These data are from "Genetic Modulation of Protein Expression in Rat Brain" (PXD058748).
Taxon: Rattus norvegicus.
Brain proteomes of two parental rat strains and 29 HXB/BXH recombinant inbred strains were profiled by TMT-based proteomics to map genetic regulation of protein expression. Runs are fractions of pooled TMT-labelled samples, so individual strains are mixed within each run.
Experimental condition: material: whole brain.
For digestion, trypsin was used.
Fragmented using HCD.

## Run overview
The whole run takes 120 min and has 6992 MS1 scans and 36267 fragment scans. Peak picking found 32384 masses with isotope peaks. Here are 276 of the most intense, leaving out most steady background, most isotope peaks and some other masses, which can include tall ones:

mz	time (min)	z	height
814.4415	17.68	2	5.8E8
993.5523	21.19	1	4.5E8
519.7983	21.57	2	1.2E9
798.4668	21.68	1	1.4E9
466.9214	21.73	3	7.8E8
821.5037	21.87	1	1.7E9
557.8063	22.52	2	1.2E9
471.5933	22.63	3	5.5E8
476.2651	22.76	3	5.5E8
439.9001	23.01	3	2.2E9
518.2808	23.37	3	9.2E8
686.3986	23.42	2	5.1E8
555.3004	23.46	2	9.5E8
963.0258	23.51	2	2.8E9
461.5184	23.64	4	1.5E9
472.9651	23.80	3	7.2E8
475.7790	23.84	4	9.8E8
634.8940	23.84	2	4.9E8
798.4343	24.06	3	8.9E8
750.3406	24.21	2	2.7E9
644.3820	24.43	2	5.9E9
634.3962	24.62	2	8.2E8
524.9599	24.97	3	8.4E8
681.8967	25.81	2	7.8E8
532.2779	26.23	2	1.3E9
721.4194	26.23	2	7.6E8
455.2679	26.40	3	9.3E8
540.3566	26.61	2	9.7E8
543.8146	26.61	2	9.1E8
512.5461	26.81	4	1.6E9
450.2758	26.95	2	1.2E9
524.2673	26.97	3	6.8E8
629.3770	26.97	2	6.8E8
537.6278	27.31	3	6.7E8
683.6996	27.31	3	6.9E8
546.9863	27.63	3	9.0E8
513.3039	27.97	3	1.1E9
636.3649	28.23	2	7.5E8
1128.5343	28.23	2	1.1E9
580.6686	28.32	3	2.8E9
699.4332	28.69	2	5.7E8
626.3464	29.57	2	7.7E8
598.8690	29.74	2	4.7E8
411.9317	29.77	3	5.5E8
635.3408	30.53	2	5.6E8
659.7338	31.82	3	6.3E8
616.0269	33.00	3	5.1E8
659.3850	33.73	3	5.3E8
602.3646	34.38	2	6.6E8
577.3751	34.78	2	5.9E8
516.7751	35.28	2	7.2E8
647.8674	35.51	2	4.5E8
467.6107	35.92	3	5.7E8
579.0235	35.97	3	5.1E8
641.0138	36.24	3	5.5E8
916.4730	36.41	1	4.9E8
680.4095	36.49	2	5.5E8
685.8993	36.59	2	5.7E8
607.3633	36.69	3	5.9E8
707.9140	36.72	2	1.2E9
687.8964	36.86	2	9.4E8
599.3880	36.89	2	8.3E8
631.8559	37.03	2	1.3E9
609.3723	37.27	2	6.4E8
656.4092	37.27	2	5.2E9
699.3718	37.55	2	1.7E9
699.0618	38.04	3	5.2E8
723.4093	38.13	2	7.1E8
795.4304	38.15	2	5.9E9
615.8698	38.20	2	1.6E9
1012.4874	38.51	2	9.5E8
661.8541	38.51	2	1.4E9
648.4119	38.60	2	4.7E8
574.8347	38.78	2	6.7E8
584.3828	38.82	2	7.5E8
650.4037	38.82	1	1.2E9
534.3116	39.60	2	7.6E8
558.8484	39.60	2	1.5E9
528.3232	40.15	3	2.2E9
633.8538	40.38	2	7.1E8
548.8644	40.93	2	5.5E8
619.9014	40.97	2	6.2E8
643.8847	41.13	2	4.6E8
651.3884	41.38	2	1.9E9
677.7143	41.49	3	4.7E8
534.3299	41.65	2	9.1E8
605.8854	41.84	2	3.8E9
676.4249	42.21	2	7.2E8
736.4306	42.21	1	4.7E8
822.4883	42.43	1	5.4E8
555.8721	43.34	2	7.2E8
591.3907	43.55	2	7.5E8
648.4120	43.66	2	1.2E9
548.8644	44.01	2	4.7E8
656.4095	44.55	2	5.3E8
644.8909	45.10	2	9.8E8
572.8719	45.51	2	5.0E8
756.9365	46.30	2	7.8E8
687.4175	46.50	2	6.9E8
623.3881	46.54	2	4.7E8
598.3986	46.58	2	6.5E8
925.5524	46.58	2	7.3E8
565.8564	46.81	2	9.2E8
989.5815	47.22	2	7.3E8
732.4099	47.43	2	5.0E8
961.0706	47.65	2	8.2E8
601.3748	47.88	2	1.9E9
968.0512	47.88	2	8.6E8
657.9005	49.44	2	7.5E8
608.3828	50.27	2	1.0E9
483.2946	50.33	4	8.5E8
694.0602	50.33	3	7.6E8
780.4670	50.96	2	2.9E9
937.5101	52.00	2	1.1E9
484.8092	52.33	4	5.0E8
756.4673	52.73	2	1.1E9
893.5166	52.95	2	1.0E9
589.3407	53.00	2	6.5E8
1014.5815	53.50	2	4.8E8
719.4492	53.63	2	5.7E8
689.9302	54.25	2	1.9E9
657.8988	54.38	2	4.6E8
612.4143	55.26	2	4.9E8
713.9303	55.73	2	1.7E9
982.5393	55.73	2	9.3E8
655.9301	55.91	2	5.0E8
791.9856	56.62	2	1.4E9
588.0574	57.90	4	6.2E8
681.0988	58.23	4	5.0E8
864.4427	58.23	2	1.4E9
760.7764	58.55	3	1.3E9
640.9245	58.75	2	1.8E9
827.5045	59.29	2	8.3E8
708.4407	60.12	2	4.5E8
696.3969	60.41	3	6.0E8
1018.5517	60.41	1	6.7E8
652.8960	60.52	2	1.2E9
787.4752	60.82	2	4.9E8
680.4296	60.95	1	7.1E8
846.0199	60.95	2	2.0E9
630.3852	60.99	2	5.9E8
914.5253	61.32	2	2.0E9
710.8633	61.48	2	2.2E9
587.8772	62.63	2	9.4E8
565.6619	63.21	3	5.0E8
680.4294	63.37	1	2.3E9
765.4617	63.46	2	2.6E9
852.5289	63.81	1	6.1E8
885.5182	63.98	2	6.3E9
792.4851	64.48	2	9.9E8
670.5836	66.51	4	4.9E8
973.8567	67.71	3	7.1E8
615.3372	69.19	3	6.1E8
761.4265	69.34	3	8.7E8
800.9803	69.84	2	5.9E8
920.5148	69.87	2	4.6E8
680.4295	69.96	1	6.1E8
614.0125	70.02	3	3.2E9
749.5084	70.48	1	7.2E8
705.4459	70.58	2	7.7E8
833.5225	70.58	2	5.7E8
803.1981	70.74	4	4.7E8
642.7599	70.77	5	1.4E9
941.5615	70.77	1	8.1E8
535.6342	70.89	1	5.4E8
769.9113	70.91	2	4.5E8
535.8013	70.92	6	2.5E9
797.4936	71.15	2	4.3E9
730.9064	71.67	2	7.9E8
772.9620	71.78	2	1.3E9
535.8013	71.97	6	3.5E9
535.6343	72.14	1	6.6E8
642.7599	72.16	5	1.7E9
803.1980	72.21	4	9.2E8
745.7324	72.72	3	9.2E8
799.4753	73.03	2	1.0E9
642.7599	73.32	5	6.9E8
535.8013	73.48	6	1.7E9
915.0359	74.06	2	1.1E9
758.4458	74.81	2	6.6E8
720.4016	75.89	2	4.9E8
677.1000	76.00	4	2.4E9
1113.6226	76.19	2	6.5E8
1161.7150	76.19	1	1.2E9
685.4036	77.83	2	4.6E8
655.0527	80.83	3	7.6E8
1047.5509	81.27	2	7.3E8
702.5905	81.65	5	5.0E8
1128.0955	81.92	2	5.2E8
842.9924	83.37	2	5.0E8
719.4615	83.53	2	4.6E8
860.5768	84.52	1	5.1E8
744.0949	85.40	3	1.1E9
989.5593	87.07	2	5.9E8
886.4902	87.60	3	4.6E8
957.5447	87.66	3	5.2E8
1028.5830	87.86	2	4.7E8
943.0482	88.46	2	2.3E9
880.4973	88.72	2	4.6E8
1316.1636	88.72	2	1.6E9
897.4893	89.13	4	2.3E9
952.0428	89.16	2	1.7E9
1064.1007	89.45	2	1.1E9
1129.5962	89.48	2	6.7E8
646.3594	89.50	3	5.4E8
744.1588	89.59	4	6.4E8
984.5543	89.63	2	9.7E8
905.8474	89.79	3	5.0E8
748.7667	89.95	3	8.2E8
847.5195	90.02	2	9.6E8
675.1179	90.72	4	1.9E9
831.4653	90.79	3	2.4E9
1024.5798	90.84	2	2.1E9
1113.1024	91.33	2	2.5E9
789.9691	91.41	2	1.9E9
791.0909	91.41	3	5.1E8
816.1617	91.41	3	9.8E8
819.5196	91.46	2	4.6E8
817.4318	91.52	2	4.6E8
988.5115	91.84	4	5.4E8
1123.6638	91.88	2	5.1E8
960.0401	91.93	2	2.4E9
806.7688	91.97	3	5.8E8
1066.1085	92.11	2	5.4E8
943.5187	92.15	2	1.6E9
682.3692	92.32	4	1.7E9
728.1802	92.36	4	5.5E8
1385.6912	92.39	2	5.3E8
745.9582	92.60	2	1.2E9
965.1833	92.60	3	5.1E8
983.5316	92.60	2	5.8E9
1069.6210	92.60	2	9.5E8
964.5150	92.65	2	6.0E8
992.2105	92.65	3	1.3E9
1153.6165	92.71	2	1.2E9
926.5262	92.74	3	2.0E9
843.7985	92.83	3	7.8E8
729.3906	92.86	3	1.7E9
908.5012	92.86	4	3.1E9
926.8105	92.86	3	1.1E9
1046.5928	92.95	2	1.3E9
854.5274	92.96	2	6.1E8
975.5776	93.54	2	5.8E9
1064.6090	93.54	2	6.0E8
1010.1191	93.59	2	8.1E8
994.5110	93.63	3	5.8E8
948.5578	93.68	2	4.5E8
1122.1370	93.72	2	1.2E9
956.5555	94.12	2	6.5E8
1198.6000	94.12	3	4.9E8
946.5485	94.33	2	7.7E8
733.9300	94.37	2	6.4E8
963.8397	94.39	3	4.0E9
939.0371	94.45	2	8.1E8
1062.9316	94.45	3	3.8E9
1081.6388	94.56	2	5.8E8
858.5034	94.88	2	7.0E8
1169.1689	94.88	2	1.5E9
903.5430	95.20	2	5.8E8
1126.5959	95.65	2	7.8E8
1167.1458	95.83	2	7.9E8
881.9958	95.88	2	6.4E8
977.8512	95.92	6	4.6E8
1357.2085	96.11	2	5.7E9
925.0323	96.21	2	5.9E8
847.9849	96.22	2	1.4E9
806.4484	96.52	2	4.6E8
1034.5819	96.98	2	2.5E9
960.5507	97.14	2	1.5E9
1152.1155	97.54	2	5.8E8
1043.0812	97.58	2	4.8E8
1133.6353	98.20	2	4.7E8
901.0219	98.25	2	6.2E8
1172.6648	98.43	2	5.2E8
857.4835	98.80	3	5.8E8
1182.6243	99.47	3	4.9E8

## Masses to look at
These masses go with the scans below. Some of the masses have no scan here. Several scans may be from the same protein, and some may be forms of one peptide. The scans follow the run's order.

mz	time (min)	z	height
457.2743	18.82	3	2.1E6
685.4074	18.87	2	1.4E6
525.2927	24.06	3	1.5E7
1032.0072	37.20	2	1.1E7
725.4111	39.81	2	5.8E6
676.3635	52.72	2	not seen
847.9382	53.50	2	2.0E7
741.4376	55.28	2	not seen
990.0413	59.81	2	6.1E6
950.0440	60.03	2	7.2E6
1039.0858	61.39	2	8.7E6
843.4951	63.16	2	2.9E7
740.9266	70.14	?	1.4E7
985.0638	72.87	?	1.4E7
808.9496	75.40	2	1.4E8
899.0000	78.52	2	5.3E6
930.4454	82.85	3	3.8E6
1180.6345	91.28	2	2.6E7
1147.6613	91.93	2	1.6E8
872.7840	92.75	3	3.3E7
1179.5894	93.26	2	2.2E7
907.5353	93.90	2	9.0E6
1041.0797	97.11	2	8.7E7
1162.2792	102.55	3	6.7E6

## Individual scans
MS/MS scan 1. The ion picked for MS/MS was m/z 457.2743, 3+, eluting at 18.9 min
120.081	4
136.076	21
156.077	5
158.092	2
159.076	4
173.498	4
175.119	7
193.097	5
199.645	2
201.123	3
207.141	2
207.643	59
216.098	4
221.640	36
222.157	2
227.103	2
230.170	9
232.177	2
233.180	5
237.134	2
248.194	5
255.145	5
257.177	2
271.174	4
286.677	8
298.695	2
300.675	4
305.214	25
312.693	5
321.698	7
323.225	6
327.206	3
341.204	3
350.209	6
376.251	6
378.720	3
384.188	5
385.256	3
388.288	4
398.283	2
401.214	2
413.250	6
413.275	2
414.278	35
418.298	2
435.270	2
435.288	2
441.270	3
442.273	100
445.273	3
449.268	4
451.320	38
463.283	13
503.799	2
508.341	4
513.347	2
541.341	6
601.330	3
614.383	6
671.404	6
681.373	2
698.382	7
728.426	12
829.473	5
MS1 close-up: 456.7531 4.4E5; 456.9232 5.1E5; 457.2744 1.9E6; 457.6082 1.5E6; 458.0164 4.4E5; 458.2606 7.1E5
Interpretation: (+304.21)-HVTGGYK(+304.21)
Confidence: 0.99
From: Sorting nexin-30 (Snx30, A0A0G2JUF2)
Peaks accounted for:
451.320  y1
614.383  y2
671.404  y3
728.426  y4
829.473  y5
442.273  b1
221.640  b1²⁺
541.341  b2
271.174  b2²⁺
321.698  b3²⁺
350.209  b4²⁺
378.720  b5²⁺
312.693  b3-H2O²⁺
341.204  b4-H2O²⁺
414.278  a1
513.347  a2
159.076  int TG
201.123  int VT
216.098  int TGG
136.076  immonium Y
305.214  cleaved tag

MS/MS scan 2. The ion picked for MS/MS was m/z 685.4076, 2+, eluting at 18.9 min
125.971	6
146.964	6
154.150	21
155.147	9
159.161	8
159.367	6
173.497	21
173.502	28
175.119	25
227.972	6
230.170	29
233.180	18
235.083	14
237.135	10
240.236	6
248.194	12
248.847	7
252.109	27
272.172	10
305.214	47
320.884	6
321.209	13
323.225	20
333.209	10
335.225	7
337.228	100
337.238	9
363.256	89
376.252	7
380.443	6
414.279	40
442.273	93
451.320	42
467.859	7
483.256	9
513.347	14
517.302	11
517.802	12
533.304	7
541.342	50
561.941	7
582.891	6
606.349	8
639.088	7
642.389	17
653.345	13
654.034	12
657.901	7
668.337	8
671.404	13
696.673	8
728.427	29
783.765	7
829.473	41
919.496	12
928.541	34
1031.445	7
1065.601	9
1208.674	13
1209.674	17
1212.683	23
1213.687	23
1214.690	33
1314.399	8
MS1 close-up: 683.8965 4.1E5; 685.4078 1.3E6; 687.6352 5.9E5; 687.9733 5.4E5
The same neutral mass as scan 1, at another charge and at about the same time. Recurring here: that scan's b1, b2, y1, y3, y4 and y5.
Interpretation: (+304.21)-HVTGGYK(+304.21)
Confidence: 0.90
From: Sorting nexin-30 (Snx30, A0A0G2JUF2)
Peaks accounted for:
451.320  y1
671.404  y3
728.427  y4
829.473  y5
928.541  y6
442.273  b1
541.342  b2
642.389  b3
919.496  b6
414.279  a1
513.347  a2
305.214  cleaved tag

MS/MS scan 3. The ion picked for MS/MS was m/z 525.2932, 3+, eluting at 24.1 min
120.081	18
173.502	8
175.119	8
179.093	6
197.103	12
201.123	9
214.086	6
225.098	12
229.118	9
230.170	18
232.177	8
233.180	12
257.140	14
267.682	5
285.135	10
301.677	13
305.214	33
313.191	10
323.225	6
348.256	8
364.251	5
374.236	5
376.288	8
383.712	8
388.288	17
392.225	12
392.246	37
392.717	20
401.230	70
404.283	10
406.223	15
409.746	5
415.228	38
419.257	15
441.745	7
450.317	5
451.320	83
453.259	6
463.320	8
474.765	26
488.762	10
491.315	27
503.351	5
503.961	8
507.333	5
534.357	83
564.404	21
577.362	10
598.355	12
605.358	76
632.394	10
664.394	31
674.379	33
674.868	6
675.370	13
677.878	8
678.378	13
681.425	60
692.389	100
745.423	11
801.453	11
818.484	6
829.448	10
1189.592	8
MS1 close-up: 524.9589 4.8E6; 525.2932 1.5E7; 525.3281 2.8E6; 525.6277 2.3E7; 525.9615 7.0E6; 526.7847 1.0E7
Interpretation: (+304.21)-SVNSHFM(+15.99)K(+304.21)
Confidence: 0.99
From: Acyl carrier protein (Ndufab1, A6I8V9)
Peaks accounted for:
451.320  y1
598.355  y2
745.423  y3
441.745  y4²⁺
392.246  b1
491.315  b2
605.358  b3
692.389  b4
829.448  b5
415.228  b5²⁺
488.762  b6²⁺
534.357  y2-CH4SO
681.425  y3-CH4SO
818.484  y4-CH4SO
409.746  y4-CH4SO²⁺
674.379  b4-H2O
675.370  b4-NH3
406.223  b5-H2O²⁺
364.251  a1
463.320  a2
577.362  a3
664.394  a4
801.453  a5
503.961  p-CH4SO³⁺
197.103  int SH-CO
225.098  int SH
257.140  int HF-CO
285.135  int HF
120.081  immonium F
305.214  cleaved tag

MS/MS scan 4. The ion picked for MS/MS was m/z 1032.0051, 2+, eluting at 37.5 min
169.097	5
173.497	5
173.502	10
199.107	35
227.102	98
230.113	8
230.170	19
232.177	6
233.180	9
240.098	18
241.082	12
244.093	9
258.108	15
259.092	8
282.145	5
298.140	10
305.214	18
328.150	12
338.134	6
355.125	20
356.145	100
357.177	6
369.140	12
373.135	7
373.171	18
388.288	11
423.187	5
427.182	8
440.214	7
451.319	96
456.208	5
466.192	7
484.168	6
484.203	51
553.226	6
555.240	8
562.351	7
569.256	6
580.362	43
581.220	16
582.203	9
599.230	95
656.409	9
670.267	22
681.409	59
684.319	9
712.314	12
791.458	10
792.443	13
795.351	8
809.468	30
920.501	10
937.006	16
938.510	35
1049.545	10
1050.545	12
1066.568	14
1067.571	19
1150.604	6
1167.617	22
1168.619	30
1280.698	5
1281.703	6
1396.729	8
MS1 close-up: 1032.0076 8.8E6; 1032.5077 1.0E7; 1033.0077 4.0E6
Interpretation: (+42.01)-AAPEEQDLTQEQTEK(+304.21)
Confidence: 0.99
From: FAS-associated factor 2 (rCG_24095, A6KAX8)
Peaks accounted for:
451.319  y1
580.362  y2
681.409  y3
809.468  y4
938.510  y5
1066.568  y6
1167.617  y7
1280.698  y8
282.145  b3
562.351  y2-H2O
791.458  y4-H2O
792.443  y4-NH3
920.501  y5-H2O
1049.545  y6-NH3
298.140  int APE
338.134  int PEE-H2O
355.125  int EQD-H2O
356.145  int PEE
357.177  int QDL
373.135  int EQD
427.182  int APEE
484.203  int PEEQ
599.230  int PEEQD
712.314  int PEEQDL
305.214  cleaved tag
1050.545  y6-NH3 isotope
1067.571  y6 isotope
1168.619  y7 isotope
1281.703  y8 isotope

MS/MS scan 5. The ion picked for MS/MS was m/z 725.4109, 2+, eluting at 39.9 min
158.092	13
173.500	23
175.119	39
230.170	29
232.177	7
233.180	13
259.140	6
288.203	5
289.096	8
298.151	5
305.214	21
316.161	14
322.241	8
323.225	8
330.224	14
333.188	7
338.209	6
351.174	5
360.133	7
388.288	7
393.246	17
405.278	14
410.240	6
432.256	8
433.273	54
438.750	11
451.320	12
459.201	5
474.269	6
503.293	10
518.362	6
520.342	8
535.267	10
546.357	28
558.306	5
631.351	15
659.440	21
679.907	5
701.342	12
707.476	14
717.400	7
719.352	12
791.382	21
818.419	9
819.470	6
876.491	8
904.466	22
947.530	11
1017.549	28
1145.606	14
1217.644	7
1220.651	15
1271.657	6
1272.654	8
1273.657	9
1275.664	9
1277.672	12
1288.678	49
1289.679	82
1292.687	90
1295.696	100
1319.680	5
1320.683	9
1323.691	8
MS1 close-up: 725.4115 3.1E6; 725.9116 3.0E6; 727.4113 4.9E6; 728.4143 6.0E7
Interpretation: (+304.21)-QLLC(+57.02)GAAVGTR
Confidence: 0.99
From: Inosine-5'-monophosphate dehydrogenase 1 (Impdh1, D3ZLZ7)
Peaks accounted for:
175.119  y1
333.188  y3
432.256  y4
503.293  y5
631.351  y7
791.382  y8
904.466  y9
1017.549  y10
433.273  b1
546.357  b2
659.440  b3
819.470  b4
876.491  b5
947.530  b6
158.092  y1-NH3
259.140  y2-NH3
316.161  y3-NH3
405.278  a1
518.362  a2
289.096  int C(+57.02)GA
360.133  int C(+57.02)GAA
305.214  cleaved tag

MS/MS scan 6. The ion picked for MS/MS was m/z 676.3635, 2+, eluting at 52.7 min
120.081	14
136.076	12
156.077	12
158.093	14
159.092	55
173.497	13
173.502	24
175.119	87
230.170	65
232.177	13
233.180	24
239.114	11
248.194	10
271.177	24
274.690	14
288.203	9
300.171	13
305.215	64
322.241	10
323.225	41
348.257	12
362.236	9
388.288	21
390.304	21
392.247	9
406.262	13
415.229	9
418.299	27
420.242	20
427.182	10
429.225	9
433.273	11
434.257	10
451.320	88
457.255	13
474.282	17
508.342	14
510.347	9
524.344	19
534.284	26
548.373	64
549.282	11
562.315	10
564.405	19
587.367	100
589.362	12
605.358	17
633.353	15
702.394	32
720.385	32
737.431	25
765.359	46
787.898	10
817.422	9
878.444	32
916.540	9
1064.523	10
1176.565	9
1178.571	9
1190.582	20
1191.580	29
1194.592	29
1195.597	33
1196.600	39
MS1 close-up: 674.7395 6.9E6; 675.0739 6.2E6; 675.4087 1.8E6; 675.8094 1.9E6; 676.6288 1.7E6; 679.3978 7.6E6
Interpretation: (+304.21)-TEDDIWIR
Confidence: 0.65
Not ruled out: (+304.21)-TEDDIIWR (confidence 0.10); another sequence or form (confidence 0.25)
Peaks accounted for (best match):
175.119  y1
288.203  y2
474.282  y3
587.367  y4
702.394  y5
817.422  y6
406.262  b1
765.359  b4
878.444  b5
1064.523  b6
158.093  y1-NH3
271.177  y2-NH3
457.255  y3-NH3
159.092  immonium W
305.215  cleaved tag

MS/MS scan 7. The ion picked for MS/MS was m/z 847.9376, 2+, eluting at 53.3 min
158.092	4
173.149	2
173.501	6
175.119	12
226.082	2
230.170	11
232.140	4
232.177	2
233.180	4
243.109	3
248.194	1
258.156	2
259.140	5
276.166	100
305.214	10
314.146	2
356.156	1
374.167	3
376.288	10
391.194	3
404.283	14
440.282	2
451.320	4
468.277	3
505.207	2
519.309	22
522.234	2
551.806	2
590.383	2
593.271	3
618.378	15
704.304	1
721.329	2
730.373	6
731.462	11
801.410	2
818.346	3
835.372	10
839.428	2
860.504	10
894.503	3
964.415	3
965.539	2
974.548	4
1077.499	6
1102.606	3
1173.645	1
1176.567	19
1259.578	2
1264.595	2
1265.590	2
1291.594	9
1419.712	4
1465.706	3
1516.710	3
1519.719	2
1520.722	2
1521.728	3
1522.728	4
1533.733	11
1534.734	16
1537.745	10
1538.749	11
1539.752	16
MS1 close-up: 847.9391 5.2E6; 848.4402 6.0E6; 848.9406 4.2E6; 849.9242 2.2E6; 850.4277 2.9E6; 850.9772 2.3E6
Interpretation: (+304.21)-VDVLENQAMDTR
Confidence: 0.99
From: Glutathione S-transferase Mu 2 (Gstm2, P08010)
Peaks accounted for:
175.119  y1
276.166  y2
391.194  y3
522.234  y4
593.271  y5
721.329  y6
835.372  y7
964.415  y8
1077.499  y9
1176.567  y10
1291.594  y11
404.283  b1
519.309  b2
618.378  b3
731.462  b4
860.504  b5
974.548  b6
1102.606  b7
1173.645  b8
1419.712  b10
158.092  y1-NH3
258.156  y2-H2O
259.140  y2-NH3
374.167  y3-NH3
505.207  y4-NH3
704.304  y6-NH3
818.346  y7-NH3
376.288  a1
590.383  a3
839.428  p-NH3²⁺
243.109  int NQ
314.146  int NQA
305.214  cleaved tag

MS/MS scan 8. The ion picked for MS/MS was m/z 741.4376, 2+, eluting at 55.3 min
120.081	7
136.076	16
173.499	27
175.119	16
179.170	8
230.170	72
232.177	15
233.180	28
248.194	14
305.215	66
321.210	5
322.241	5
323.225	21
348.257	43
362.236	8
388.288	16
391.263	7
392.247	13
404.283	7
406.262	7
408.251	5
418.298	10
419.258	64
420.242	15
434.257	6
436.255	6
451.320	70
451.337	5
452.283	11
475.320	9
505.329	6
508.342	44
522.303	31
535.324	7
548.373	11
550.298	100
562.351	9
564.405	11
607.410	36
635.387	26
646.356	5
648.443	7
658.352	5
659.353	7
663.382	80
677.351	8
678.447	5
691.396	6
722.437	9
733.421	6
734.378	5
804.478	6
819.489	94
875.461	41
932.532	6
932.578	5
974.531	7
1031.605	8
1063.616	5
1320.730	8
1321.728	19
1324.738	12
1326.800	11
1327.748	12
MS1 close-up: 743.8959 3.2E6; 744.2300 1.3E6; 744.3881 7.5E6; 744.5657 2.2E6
Interpretation: (+304.21)-NMLPDVGK(+304.21)
Confidence: 0.99
From: Utrophin (Utrn, G3V7L1)
Peaks accounted for:
451.320  y1
508.342  y2
607.410  y3
722.437  y4
819.489  y5
932.578  y6
1063.616  y7
419.258  b1
550.298  b2
663.382  b3
875.461  b5
974.531  b6
646.356  b3-NH3
391.263  a1
522.303  a2
635.387  a3
305.215  cleaved tag

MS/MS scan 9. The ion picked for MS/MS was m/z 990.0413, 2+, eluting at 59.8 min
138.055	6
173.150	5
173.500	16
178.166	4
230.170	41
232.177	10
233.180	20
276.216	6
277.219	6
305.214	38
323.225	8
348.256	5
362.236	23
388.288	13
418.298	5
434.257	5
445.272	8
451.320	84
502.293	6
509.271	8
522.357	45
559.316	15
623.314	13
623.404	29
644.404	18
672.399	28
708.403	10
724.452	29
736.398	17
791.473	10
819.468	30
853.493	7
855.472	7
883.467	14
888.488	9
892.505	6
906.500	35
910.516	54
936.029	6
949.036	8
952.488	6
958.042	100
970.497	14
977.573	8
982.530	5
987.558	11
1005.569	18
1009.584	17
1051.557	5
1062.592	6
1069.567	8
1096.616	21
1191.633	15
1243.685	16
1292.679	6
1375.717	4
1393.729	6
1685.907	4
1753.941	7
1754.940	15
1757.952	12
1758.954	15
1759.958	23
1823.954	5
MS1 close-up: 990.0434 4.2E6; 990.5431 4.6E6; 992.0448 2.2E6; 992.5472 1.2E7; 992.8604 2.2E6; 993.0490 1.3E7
Interpretation: (+304.21)-GM(+15.99)GGLFSVGETTAK(+304.21)
Confidence: 0.99
From: AFG3 like matrix AAA peptidase subunit 2 (Afg3l2, F1LN92)
Peaks accounted for:
451.320  y1
522.357  y2
623.404  y3
724.452  y4
853.493  y5
910.516  y6
1009.584  y7
1096.616  y8
1243.685  y9
362.236  b1
509.271  b2
623.314  b4
736.398  b5
883.467  b6
970.497  b7
1069.567  b8
892.505  y6-H2O
445.272  b2-CH4SO
502.293  b3-CH4SO
559.316  b4-CH4SO
672.399  b5-CH4SO
819.468  b6-CH4SO
906.500  b7-CH4SO
952.488  b7-H2O
1005.569  b8-CH4SO
1051.557  b8-H2O
1062.592  b9-CH4SO
1191.633  b10-CH4SO
1292.679  b11-CH4SO
1393.729  b12-CH4SO
708.403  a5
855.472  a6
958.042  p-CH4SO²⁺
305.214  cleaved tag

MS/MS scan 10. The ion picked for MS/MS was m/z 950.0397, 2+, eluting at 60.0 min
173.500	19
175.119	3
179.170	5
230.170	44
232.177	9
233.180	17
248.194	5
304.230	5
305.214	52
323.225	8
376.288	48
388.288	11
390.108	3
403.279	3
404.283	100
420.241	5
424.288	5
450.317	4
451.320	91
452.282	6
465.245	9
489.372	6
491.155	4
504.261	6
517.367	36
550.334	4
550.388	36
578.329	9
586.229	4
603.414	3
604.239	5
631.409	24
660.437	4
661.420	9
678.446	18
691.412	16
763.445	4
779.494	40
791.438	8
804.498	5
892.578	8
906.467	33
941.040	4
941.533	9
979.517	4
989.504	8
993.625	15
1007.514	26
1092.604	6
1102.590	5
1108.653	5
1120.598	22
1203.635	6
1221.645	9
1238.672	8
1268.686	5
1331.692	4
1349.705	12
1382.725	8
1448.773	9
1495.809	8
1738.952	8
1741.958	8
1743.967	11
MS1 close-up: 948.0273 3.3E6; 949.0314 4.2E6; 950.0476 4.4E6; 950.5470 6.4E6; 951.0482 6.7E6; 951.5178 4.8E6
Interpretation: (+304.21)-VLNC(+57.02)DTITQVK(+304.21)
Confidence: 0.90
From: Plexin-A2 (Plxna2, D3ZWP6)
Peaks accounted for:
451.320  y1
550.388  y2
678.446  y3
779.494  y4
892.578  y5
993.625  y6
1108.653  y7
1268.686  y8
1382.725  y9
1495.809  y10
404.283  b1
517.367  b2
631.409  b3
791.438  b4
906.467  b5
1007.514  b6
1120.598  b7
1221.645  b8
1349.705  b9
1448.773  b10
660.437  y3-H2O
661.420  y3-NH3
989.504  b6-H2O
1102.590  b7-H2O
1203.635  b8-H2O
1331.692  b9-H2O
376.288  a1
489.372  a2
603.414  a3
763.445  a4
979.517  a6
1092.604  a7
941.040  p-H2O²⁺
941.533  p-NH3²⁺
390.108  int NC(+57.02)D
491.155  int NC(+57.02)DT
305.214  cleaved tag

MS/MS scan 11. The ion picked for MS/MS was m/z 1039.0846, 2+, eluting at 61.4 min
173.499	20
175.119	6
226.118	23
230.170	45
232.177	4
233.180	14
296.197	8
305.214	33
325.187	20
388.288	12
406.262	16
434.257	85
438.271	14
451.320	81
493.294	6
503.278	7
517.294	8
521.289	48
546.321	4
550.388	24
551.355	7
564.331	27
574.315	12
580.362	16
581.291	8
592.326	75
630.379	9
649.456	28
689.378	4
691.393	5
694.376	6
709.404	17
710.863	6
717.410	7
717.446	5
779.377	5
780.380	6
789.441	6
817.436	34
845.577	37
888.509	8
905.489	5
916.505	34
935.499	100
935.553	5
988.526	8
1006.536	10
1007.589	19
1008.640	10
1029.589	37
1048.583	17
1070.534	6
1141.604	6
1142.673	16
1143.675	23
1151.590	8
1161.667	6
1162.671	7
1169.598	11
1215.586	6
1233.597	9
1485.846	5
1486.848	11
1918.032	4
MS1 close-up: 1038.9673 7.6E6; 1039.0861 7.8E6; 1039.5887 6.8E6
Interpretation: (+304.21)-ESAPQVLLPEEEK(+304.21)
Confidence: 0.99
From: Rho guanine nucleotide exchange factor 7 (Arhgef7, O55043)
Peaks accounted for:
451.320  y1
580.362  y2
709.404  y3
935.499  y5
1048.583  y6
1161.667  y7
1485.846  y10
434.257  b1
521.289  b2
592.326  b3
689.378  b4
817.436  b5
916.505  b6
1029.589  b7
1142.673  b8
691.393  y3-H2O
503.278  b2-H2O
574.315  b3-H2O
406.262  a1
493.294  a2
564.331  a3
789.441  a5
888.509  a6
226.118  int PQ
325.187  int PQV
438.271  int PQVL
551.355  int PQVLL
305.214  cleaved tag
1162.671  y7 isotope
Likely co-fragmented peptide: (+304.21)-EM(+15.99)LSSTTYPVVVK(+304.21) (2+), giving y2 550.388, b2 581.291, y3 649.456, b3 694.376, y5 845.577, y6 1008.640, b7 1070.534, b8 1233.597

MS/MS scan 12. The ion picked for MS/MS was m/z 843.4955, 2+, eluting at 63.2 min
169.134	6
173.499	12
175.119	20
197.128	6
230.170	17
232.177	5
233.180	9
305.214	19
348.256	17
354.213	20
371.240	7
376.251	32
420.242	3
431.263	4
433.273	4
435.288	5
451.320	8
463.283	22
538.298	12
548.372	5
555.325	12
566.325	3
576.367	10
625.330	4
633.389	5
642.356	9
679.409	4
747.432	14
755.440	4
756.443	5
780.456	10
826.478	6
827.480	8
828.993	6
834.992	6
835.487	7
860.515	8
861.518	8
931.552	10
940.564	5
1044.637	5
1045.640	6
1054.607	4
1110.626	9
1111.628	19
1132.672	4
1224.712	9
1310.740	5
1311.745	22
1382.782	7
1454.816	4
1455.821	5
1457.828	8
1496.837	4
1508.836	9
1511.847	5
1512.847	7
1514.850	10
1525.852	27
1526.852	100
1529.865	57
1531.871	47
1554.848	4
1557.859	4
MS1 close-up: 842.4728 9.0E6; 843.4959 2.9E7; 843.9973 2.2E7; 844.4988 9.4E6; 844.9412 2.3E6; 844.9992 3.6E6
Interpretation: (+304.21)-ASIGNIALSPSPVR
Confidence: 0.99
From: SH3-containing GRB2-like protein 3-interacting protein 1 (Sgip1, P0DJJ3)
Peaks accounted for:
175.119  y1
371.240  y3
555.325  y5
642.356  y6
755.440  y7
826.478  y8
1110.626  y11
1310.740  y13
376.251  b1
463.283  b2
576.367  b3
633.389  b4
747.432  b5
860.515  b6
931.552  b7
1044.637  b8
354.213  y3-NH3
538.298  y5-NH3
625.330  y6-NH3
348.256  a1
435.288  a2
548.372  a3
305.214  cleaved tag
861.518  b6 isotope
1045.640  b8 isotope

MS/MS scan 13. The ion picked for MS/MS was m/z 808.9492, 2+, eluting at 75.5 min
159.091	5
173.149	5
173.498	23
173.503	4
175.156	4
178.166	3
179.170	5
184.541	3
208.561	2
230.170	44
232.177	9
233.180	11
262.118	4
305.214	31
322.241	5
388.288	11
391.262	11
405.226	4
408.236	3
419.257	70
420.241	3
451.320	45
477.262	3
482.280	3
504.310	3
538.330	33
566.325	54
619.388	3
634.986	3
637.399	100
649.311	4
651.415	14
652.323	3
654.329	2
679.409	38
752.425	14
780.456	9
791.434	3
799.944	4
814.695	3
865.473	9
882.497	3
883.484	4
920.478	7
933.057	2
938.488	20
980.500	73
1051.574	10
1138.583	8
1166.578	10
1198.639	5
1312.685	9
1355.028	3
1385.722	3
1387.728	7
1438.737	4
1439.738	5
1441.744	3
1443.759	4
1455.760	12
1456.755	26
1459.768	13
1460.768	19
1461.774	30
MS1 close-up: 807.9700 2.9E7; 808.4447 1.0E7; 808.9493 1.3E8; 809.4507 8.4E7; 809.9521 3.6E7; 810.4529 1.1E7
Interpretation: (+304.21)-NFLEGDWK(+304.21)
Confidence: 0.99
From: Endophilin-B2 (Sh3glb2, Q5PPJ9)
Peaks accounted for:
451.320  y1
637.399  y2
752.425  y3
405.226  y4²⁺
938.488  y5
1051.574  y6
1198.639  y7
419.257  b1
566.325  b2
679.409  b3
865.473  b5
980.500  b6
1166.578  b7
619.388  y2-H2O
791.434  y4-H2O
920.478  y5-H2O
391.262  a1
538.330  a2
651.415  a3
1138.583  a7
799.944  p-H2O²⁺
159.091  immonium W
305.214  cleaved tag

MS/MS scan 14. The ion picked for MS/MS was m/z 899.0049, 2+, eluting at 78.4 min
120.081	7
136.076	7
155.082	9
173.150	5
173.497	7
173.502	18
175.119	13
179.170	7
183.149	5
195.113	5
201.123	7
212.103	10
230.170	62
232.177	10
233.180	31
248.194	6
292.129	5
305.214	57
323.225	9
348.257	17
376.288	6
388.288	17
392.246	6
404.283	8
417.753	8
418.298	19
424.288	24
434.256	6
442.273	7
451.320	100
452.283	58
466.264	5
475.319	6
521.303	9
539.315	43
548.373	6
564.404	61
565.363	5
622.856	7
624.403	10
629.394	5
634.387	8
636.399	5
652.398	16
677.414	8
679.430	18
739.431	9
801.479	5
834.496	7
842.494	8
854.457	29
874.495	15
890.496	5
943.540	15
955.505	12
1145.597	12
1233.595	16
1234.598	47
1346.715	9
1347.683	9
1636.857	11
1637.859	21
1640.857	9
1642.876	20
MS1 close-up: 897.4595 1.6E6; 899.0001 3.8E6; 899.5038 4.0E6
Interpretation: (+304.21)-FSISDTYDLK(+304.21)
Confidence: 0.90
From: Corticosteroid-binding globulin (Serpina6, P31211)
Peaks accounted for:
451.320  y1
564.404  y2
679.430  y3
842.494  y4
943.540  y5
1145.597  y7
452.283  b1
539.315  b2
652.398  b3
739.431  b4
854.457  b5
955.505  b6
1233.595  b8
521.303  b2-H2O
634.387  b3-H2O
424.288  a1
624.403  a3
201.123  int SI
120.081  immonium F
136.076  immonium Y
305.214  cleaved tag

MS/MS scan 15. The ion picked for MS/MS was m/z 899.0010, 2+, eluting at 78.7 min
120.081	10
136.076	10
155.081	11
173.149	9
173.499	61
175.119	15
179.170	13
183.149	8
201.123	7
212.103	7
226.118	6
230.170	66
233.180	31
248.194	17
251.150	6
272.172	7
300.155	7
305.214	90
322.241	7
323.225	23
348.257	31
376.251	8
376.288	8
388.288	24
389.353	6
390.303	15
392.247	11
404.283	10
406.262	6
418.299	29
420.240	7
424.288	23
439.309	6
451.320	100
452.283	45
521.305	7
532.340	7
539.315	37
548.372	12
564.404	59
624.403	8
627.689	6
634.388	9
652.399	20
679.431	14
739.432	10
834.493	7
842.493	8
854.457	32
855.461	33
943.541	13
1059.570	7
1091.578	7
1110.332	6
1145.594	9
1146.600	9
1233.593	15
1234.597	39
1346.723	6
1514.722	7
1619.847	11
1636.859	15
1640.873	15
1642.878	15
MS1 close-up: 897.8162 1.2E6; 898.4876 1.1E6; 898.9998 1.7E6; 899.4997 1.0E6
The same precursor as scan 14 and at about the same time. The peaks in common include that scan's b5, b8, y1, y2, y3, y4, y5 and y7.
Interpretation: (+304.21)-FSISDTYDLK(+304.21)
Confidence: 0.99
From: Corticosteroid-binding globulin (Serpina6, P31211)
Peaks accounted for:
451.320  y1
564.404  y2
679.431  y3
842.493  y4
943.541  y5
1145.594  y7
452.283  b1
539.315  b2
652.399  b3
739.432  b4
854.457  b5
1233.593  b8
521.305  b2-H2O
634.388  b3-H2O
424.288  a1
624.403  a3
120.081  immonium F
136.076  immonium Y
305.214  cleaved tag
855.461  b5 isotope
1146.600  y7 isotope

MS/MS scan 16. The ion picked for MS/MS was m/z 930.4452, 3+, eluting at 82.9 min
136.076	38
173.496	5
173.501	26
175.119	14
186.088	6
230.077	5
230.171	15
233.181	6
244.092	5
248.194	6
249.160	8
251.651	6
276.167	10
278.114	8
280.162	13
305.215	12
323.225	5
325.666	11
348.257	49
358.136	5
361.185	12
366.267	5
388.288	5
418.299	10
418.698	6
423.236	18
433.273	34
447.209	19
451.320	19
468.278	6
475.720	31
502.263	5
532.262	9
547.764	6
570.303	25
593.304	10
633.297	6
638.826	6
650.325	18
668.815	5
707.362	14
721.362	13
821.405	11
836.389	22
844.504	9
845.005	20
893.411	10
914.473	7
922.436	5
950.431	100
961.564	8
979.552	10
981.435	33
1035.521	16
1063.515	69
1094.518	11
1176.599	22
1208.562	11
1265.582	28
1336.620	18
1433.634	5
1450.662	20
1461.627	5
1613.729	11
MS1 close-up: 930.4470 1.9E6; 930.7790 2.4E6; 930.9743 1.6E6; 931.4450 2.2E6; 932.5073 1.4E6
Interpretation: (+304.21)-QC(+57.02)GADGGLLYNAGNIC(+57.02)NHFFTR
Confidence: 0.99
From: UDP-N-acetylhexosamine pyrophosphorylase-like protein 1 (Uap1l1, B5DEH4)
Peaks accounted for:
175.119  y1
276.167  y2
423.236  y3
570.303  y4
707.362  y5
821.405  y6
981.435  y7
1094.518  y8
547.764  y8²⁺
1208.562  y9
1265.582  y10
633.297  y10²⁺
1336.620  y11
668.815  y11²⁺
1450.662  y12
1613.729  y13
433.273  b1
593.304  b2
650.325  b3
721.362  b4
836.389  b5
893.411  b6
950.431  b7
1063.515  b8
1176.599  b9
1433.634  y12-NH3
922.436  a7
1035.521  a8
186.088  int NA
230.077  int DGG
244.092  int GAD
278.114  int YN
136.076  immonium Y
305.215  cleaved tag

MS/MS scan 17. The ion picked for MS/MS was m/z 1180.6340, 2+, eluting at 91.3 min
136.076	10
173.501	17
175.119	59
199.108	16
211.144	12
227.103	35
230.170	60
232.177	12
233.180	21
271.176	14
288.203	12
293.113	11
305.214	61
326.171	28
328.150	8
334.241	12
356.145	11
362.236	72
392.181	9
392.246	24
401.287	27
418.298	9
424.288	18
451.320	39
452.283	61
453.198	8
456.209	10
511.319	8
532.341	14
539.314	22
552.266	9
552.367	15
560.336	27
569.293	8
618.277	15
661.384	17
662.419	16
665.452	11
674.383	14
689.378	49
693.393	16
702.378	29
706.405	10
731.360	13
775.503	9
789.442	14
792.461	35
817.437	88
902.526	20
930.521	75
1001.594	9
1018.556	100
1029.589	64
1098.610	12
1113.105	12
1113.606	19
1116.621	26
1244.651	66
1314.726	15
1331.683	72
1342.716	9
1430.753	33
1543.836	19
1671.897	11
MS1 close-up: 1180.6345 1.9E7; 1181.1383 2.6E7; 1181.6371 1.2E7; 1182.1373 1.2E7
Interpretation: (+304.21)-GPTEQLVSPEPEVYEILR
Confidence: 0.99
From: Protein phosphatase 1B (Ppm1b, P35815)
Peaks accounted for:
175.119  y1
288.203  y2
401.287  y3
693.393  y5
792.461  y6
1018.556  y8
1244.651  y10
1331.683  y11
1430.753  y12
1543.836  y13
1671.897  y14
362.236  b1
560.336  b3
689.378  b4
817.437  b5
930.521  b6
1029.589  b7
1116.621  b8
1342.716  b10
271.176  y2-NH3
1098.610  b8-H2O
334.241  a1
532.341  a3
661.384  a4
789.442  a5
902.526  a6
1001.594  a7
1314.726  a10
199.108  int PT
227.103  int PE
293.113  int YE
326.171  int PEV
328.150  int PTE
356.145  int EPE
392.181  int EVY
453.198  int PEPE
456.209  int PTEQ
552.266  int PEPEV
569.293  int PTEQL
618.277  int PEVYE
731.360  int PEVYEI
136.076  immonium Y
305.214  cleaved tag

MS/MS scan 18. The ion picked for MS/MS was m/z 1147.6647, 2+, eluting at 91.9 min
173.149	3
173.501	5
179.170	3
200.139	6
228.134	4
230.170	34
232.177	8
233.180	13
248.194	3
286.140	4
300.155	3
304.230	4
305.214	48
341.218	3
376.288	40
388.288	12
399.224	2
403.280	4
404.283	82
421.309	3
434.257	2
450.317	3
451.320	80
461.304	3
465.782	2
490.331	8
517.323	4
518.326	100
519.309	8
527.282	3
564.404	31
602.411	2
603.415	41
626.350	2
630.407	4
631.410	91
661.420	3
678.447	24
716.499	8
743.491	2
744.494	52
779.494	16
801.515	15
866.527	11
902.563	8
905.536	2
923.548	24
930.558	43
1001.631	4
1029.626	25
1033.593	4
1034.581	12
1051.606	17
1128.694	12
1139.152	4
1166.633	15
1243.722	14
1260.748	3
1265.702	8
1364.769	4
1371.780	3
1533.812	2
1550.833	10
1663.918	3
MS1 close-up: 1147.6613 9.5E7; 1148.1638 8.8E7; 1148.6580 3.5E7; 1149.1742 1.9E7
Interpretation: (+304.21)-VNIIGEVVDQGSTNLK(+304.21)
Confidence: 0.99
From: Gamma-adducin (Add3, Q62847)
Peaks accounted for:
451.320  y1
564.404  y2
678.447  y3
779.494  y4
866.527  y5
923.548  y6
1051.606  y7
1166.633  y8
1265.702  y9
1364.769  y10
1550.833  y12
1663.918  y13
404.283  b1
518.326  b2
631.410  b3
744.494  b4
801.515  b5
930.558  b6
1029.626  b7
1128.694  b8
1243.722  b9
1371.780  b10
661.420  y3-NH3
905.536  y6-H2O
1033.593  y7-H2O
1034.581  y7-NH3
1533.812  y12-NH3
376.288  a1
490.331  a2
603.415  a3
716.499  a4
902.563  a6
1001.631  a7
1139.152  p-NH3²⁺
200.139  int NI-CO
228.134  int NI
286.140  int GEV
300.155  int IGE
341.218  int NII
399.224  int IGEV
305.214  cleaved tag

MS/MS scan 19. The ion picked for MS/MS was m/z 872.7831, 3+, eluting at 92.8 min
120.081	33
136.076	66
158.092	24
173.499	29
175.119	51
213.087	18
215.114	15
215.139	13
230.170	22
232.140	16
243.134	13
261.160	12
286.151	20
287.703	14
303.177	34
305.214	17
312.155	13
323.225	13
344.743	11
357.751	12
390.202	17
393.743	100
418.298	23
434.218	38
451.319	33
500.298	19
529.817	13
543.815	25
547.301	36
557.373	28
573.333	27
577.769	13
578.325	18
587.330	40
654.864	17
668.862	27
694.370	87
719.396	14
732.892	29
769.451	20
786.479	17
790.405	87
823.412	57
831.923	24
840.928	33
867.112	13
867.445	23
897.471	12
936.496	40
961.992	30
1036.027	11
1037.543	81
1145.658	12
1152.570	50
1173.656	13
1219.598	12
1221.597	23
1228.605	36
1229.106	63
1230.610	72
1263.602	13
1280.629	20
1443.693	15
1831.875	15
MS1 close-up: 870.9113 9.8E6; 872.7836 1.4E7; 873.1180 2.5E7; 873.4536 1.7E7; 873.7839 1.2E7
Interpretation: (+304.21)-LRPDVNSSYQDTLEFLMAGR
Confidence: 0.99
From: FERM, ARHGEF and pleckstrin domain-containing protein 1 (Farp1, F1LYQ8)
Peaks accounted for:
175.119  y1
232.140  y2
303.177  y3
434.218  y4
547.301  y5
694.370  y6
823.412  y7
936.496  y8
1037.543  y9
1152.570  y10
1280.629  y11
1443.693  y12
418.298  b1
287.703  b2²⁺
786.479  b4
393.743  b4²⁺
500.298  b6²⁺
543.815  b7²⁺
1173.656  b8
587.330  b8²⁺
668.862  b9²⁺
732.892  b10²⁺
790.405  b11²⁺
840.928  b12²⁺
897.471  b13²⁺
961.992  b14²⁺
158.092  y1-NH3
215.114  y2-NH3
286.151  y3-NH3
1263.602  y11-NH3
557.373  b2-NH3
769.451  b4-NH3
578.325  b8-H2O²⁺
831.923  b12-H2O²⁺
1145.658  a8
867.112  p-NH3³⁺
213.087  int PD
215.139  int TL
243.134  int LE
261.160  int FL
312.155  int PDV
390.202  int LEF
120.081  immonium F
136.076  immonium Y
305.214  cleaved tag
867.445  p-NH3³⁺ isotope

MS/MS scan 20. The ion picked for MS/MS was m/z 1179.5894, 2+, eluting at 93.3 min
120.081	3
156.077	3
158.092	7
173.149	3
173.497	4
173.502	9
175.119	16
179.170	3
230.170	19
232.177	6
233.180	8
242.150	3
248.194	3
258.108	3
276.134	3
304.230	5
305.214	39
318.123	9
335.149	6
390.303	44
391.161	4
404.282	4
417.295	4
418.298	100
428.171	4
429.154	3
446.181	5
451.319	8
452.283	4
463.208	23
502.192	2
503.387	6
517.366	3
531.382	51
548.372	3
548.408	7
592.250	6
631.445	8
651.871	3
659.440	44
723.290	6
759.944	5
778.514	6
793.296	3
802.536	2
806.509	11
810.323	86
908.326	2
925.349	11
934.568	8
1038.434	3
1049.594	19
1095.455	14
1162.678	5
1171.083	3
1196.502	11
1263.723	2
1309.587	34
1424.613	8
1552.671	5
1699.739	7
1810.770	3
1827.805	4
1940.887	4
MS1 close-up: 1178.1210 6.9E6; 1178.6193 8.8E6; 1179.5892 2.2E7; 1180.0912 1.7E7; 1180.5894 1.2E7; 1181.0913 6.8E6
Interpretation: (+304.21)-LLQFQDLTGIDSMEQC(+57.02)R
Confidence: 0.99
From: FAS-associated factor 2 (rCG_24095, A6KAX8)
Peaks accounted for:
175.119  y1
335.149  y2
463.208  y3
592.250  y4
723.290  y5
810.323  y6
925.349  y7
1038.434  y8
1095.455  y9
1196.502  y10
1309.587  y11
1424.613  y12
1552.671  y13
1699.739  y14
1827.805  y15
1940.887  y16
418.298  b1
531.382  b2
659.440  b3
806.509  b4
934.568  b5
1049.594  b6
1162.678  b7
1263.723  b8
158.092  y1-NH3
318.123  y2-NH3
446.181  y3-NH3
793.296  y6-NH3
908.326  y7-NH3
1810.770  y15-NH3
390.303  a1
503.387  a2
631.445  a3
778.514  a4
1171.083  p-NH3²⁺
242.150  int LQ
258.108  int EQ
276.134  int QF
391.161  int FQD
120.081  immonium F
305.214  cleaved tag

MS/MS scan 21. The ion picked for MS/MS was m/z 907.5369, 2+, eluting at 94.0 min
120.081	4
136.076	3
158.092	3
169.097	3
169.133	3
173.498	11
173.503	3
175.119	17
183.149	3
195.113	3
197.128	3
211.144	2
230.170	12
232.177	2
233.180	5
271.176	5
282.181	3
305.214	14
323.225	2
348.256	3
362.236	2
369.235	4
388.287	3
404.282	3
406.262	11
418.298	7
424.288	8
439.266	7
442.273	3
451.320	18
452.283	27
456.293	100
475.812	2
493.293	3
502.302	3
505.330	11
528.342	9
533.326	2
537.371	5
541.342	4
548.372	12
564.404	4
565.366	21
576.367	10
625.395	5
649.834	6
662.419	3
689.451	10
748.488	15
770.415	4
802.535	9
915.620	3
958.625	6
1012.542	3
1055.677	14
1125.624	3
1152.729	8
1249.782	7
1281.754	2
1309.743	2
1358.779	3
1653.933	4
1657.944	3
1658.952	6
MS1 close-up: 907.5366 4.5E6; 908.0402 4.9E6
Interpretation: (+304.21)-TVALLLEAGADPALR
Confidence: 0.99
From: Ankyrin repeat domain 29 (Ankrd29, A0A8I6A693)
Peaks accounted for:
175.119  y1
456.293  y4
770.415  y8
1012.542  y10
1125.624  y11
1309.743  y13
406.262  b1
505.330  b2
576.367  b3
689.451  b4
802.535  b5
915.620  b6
1358.779  b11
158.092  y1-NH3
271.176  y2-NH3
439.266  y4-NH3
548.372  a3
169.097  int PA
282.181  int PAL
305.214  cleaved tag

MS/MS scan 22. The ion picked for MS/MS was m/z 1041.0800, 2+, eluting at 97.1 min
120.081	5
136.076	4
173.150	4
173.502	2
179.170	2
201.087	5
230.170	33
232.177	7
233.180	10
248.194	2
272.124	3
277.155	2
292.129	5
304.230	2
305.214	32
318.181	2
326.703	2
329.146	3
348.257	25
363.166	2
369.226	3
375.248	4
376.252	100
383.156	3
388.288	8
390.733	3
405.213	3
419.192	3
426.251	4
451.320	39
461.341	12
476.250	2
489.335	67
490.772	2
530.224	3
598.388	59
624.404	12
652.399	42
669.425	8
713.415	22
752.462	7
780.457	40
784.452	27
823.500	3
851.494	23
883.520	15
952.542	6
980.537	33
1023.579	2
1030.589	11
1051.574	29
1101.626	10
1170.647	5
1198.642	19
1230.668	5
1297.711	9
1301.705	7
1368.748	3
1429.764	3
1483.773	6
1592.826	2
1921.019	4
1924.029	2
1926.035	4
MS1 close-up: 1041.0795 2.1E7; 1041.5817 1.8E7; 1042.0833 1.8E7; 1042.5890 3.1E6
Interpretation: (+304.21)-ALYQAEAFVADFK(+304.21)
Confidence: 0.99
From: Serine protease inhibitor A3K (Serpina3k, P05545)
Peaks accounted for:
451.320  y1
598.388  y2
713.415  y3
784.452  y4
883.520  y5
1030.589  y6
1101.626  y7
1230.668  y8
1301.705  y9
1429.764  y10
1592.826  y11
376.252  b1
489.335  b2
652.399  b3
780.457  b4
851.494  b5
980.537  b6
1051.574  b7
1198.642  b8
1297.711  b9
1368.748  b10
1483.773  b11
348.257  a1
461.341  a2
624.404  a3
752.462  a4
823.500  a5
952.542  a6
1023.579  a7
1170.647  a8
201.087  int AE
272.124  int AEA
277.155  int LY
292.129  int YQ
318.181  int AFV
329.146  int QAE
363.166  int YQA
405.213  int LYQ
419.192  int AEAF
476.250  int LYQA
120.081  immonium F
136.076  immonium Y
305.214  cleaved tag

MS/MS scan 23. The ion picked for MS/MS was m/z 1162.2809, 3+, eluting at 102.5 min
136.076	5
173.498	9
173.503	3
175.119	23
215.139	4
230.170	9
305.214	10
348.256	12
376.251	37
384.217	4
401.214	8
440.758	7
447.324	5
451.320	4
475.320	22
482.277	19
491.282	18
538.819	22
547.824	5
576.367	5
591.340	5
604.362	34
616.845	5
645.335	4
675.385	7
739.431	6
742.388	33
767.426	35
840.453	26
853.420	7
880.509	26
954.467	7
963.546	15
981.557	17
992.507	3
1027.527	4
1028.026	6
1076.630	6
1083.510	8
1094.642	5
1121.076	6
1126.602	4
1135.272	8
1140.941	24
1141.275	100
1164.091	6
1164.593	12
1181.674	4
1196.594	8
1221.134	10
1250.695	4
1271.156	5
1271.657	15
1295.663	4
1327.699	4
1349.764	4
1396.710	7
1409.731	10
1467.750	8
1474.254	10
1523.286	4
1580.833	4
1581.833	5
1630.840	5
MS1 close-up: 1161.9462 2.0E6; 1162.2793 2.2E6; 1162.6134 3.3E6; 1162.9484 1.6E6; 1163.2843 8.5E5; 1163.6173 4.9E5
Interpretation: (+304.21)-AVEYLTLSSVASTDVLATVLEEM(+15.99)PPFPER
Confidence: 0.90
From: AP-2 complex subunit alpha (Ap2a1, A0A8I6A4J2)
Peaks accounted for:
175.119  y1
401.214  y3
645.335  y5
742.388  y6
376.251  b1
475.320  b2
604.362  b3
767.426  b4
880.509  b5
981.557  b6
1094.642  b7
1181.674  b8
954.467  y8-CH4SO
1083.510  y9-CH4SO
1196.594  y10-CH4SO
1295.663  y11-CH4SO
1396.710  y12-CH4SO
1467.750  y13-CH4SO
1580.833  y14-CH4SO
963.546  b6-H2O
1076.630  b7-H2O
1250.695  b9-H2O
1349.764  b10-H2O
348.256  a1
447.324  a2
576.367  a3
739.431  a4
1140.941  p-CH4SO³⁺
215.139  int LT
136.076  immonium Y
305.214  cleaved tag
1581.833  y14-CH4SO isotope

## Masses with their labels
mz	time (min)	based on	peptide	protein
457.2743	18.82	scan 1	(+304.21)-HVTGGYK(+304.21)	Snx30
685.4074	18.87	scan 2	(+304.21)-HVTGGYK(+304.21)	Snx30
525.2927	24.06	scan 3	(+304.21)-SVNSHFM(+15.99)K(+304.21)	Ndufab1
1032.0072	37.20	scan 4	(+42.01)-AAPEEQDLTQEQTEK(+304.21)	FAS-associated factor 2 (A6KAX8)
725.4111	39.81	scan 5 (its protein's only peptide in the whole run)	(+304.21)-QLLC(+57.02)GAAVGTR	Impdh1 (rests on one peptide)
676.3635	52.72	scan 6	(+304.21)-TEDDIWIR (uncertain)	-
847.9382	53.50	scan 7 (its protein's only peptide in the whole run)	(+304.21)-VDVLENQAMDTR	Gstm2 (rests on one peptide)
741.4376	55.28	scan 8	(+304.21)-NMLPDVGK(+304.21)	Utrn
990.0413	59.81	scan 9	(+304.21)-GM(+15.99)GGLFSVGETTAK(+304.21)	Afg3l2
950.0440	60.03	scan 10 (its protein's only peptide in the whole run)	(+304.21)-VLNC(+57.02)DTITQVK(+304.21)	Plxna2 (rests on one peptide)
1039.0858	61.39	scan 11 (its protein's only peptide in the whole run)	(+304.21)-ESAPQVLLPEEEK(+304.21)	Arhgef7 (rests on one peptide)
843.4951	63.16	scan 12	(+304.21)-ASIGNIALSPSPVR	Sgip1
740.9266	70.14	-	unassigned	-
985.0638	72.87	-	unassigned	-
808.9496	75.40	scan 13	(+304.21)-NFLEGDWK(+304.21)	Sh3glb2
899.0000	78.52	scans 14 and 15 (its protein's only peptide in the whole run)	(+304.21)-FSISDTYDLK(+304.21)	Serpina6 (rests on one peptide)
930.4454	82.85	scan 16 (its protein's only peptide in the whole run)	(+304.21)-QC(+57.02)GADGGLLYNAGNIC(+57.02)NHFFTR	Uap1l1 (rests on one peptide)
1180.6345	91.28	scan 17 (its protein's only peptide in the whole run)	(+304.21)-GPTEQLVSPEPEVYEILR	Ppm1b (rests on one peptide)
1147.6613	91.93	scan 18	(+304.21)-VNIIGEVVDQGSTNLK(+304.21)	Add3
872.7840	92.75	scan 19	(+304.21)-LRPDVNSSYQDTLEFLMAGR	Farp1
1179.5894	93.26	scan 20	(+304.21)-LLQFQDLTGIDSMEQC(+57.02)R	FAS-associated factor 2 (A6KAX8)
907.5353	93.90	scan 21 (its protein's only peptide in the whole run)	(+304.21)-TVALLLEAGADPALR	Ankrd29 (rests on one peptide)
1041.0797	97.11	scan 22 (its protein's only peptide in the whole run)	(+304.21)-ALYQAEAFVADFK(+304.21)	Serpina3k (rests on one peptide)
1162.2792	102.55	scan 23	(+304.21)-AVEYLTLSSVASTDVLATVLEEM(+15.99)PPFPER	Ap2a1

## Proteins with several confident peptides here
- Scans 4 and 20: 2 peptides of FAS-associated factor 2 (rCG_24095, A6KAX8). These scans cover residues 2-33 of its 426 residues.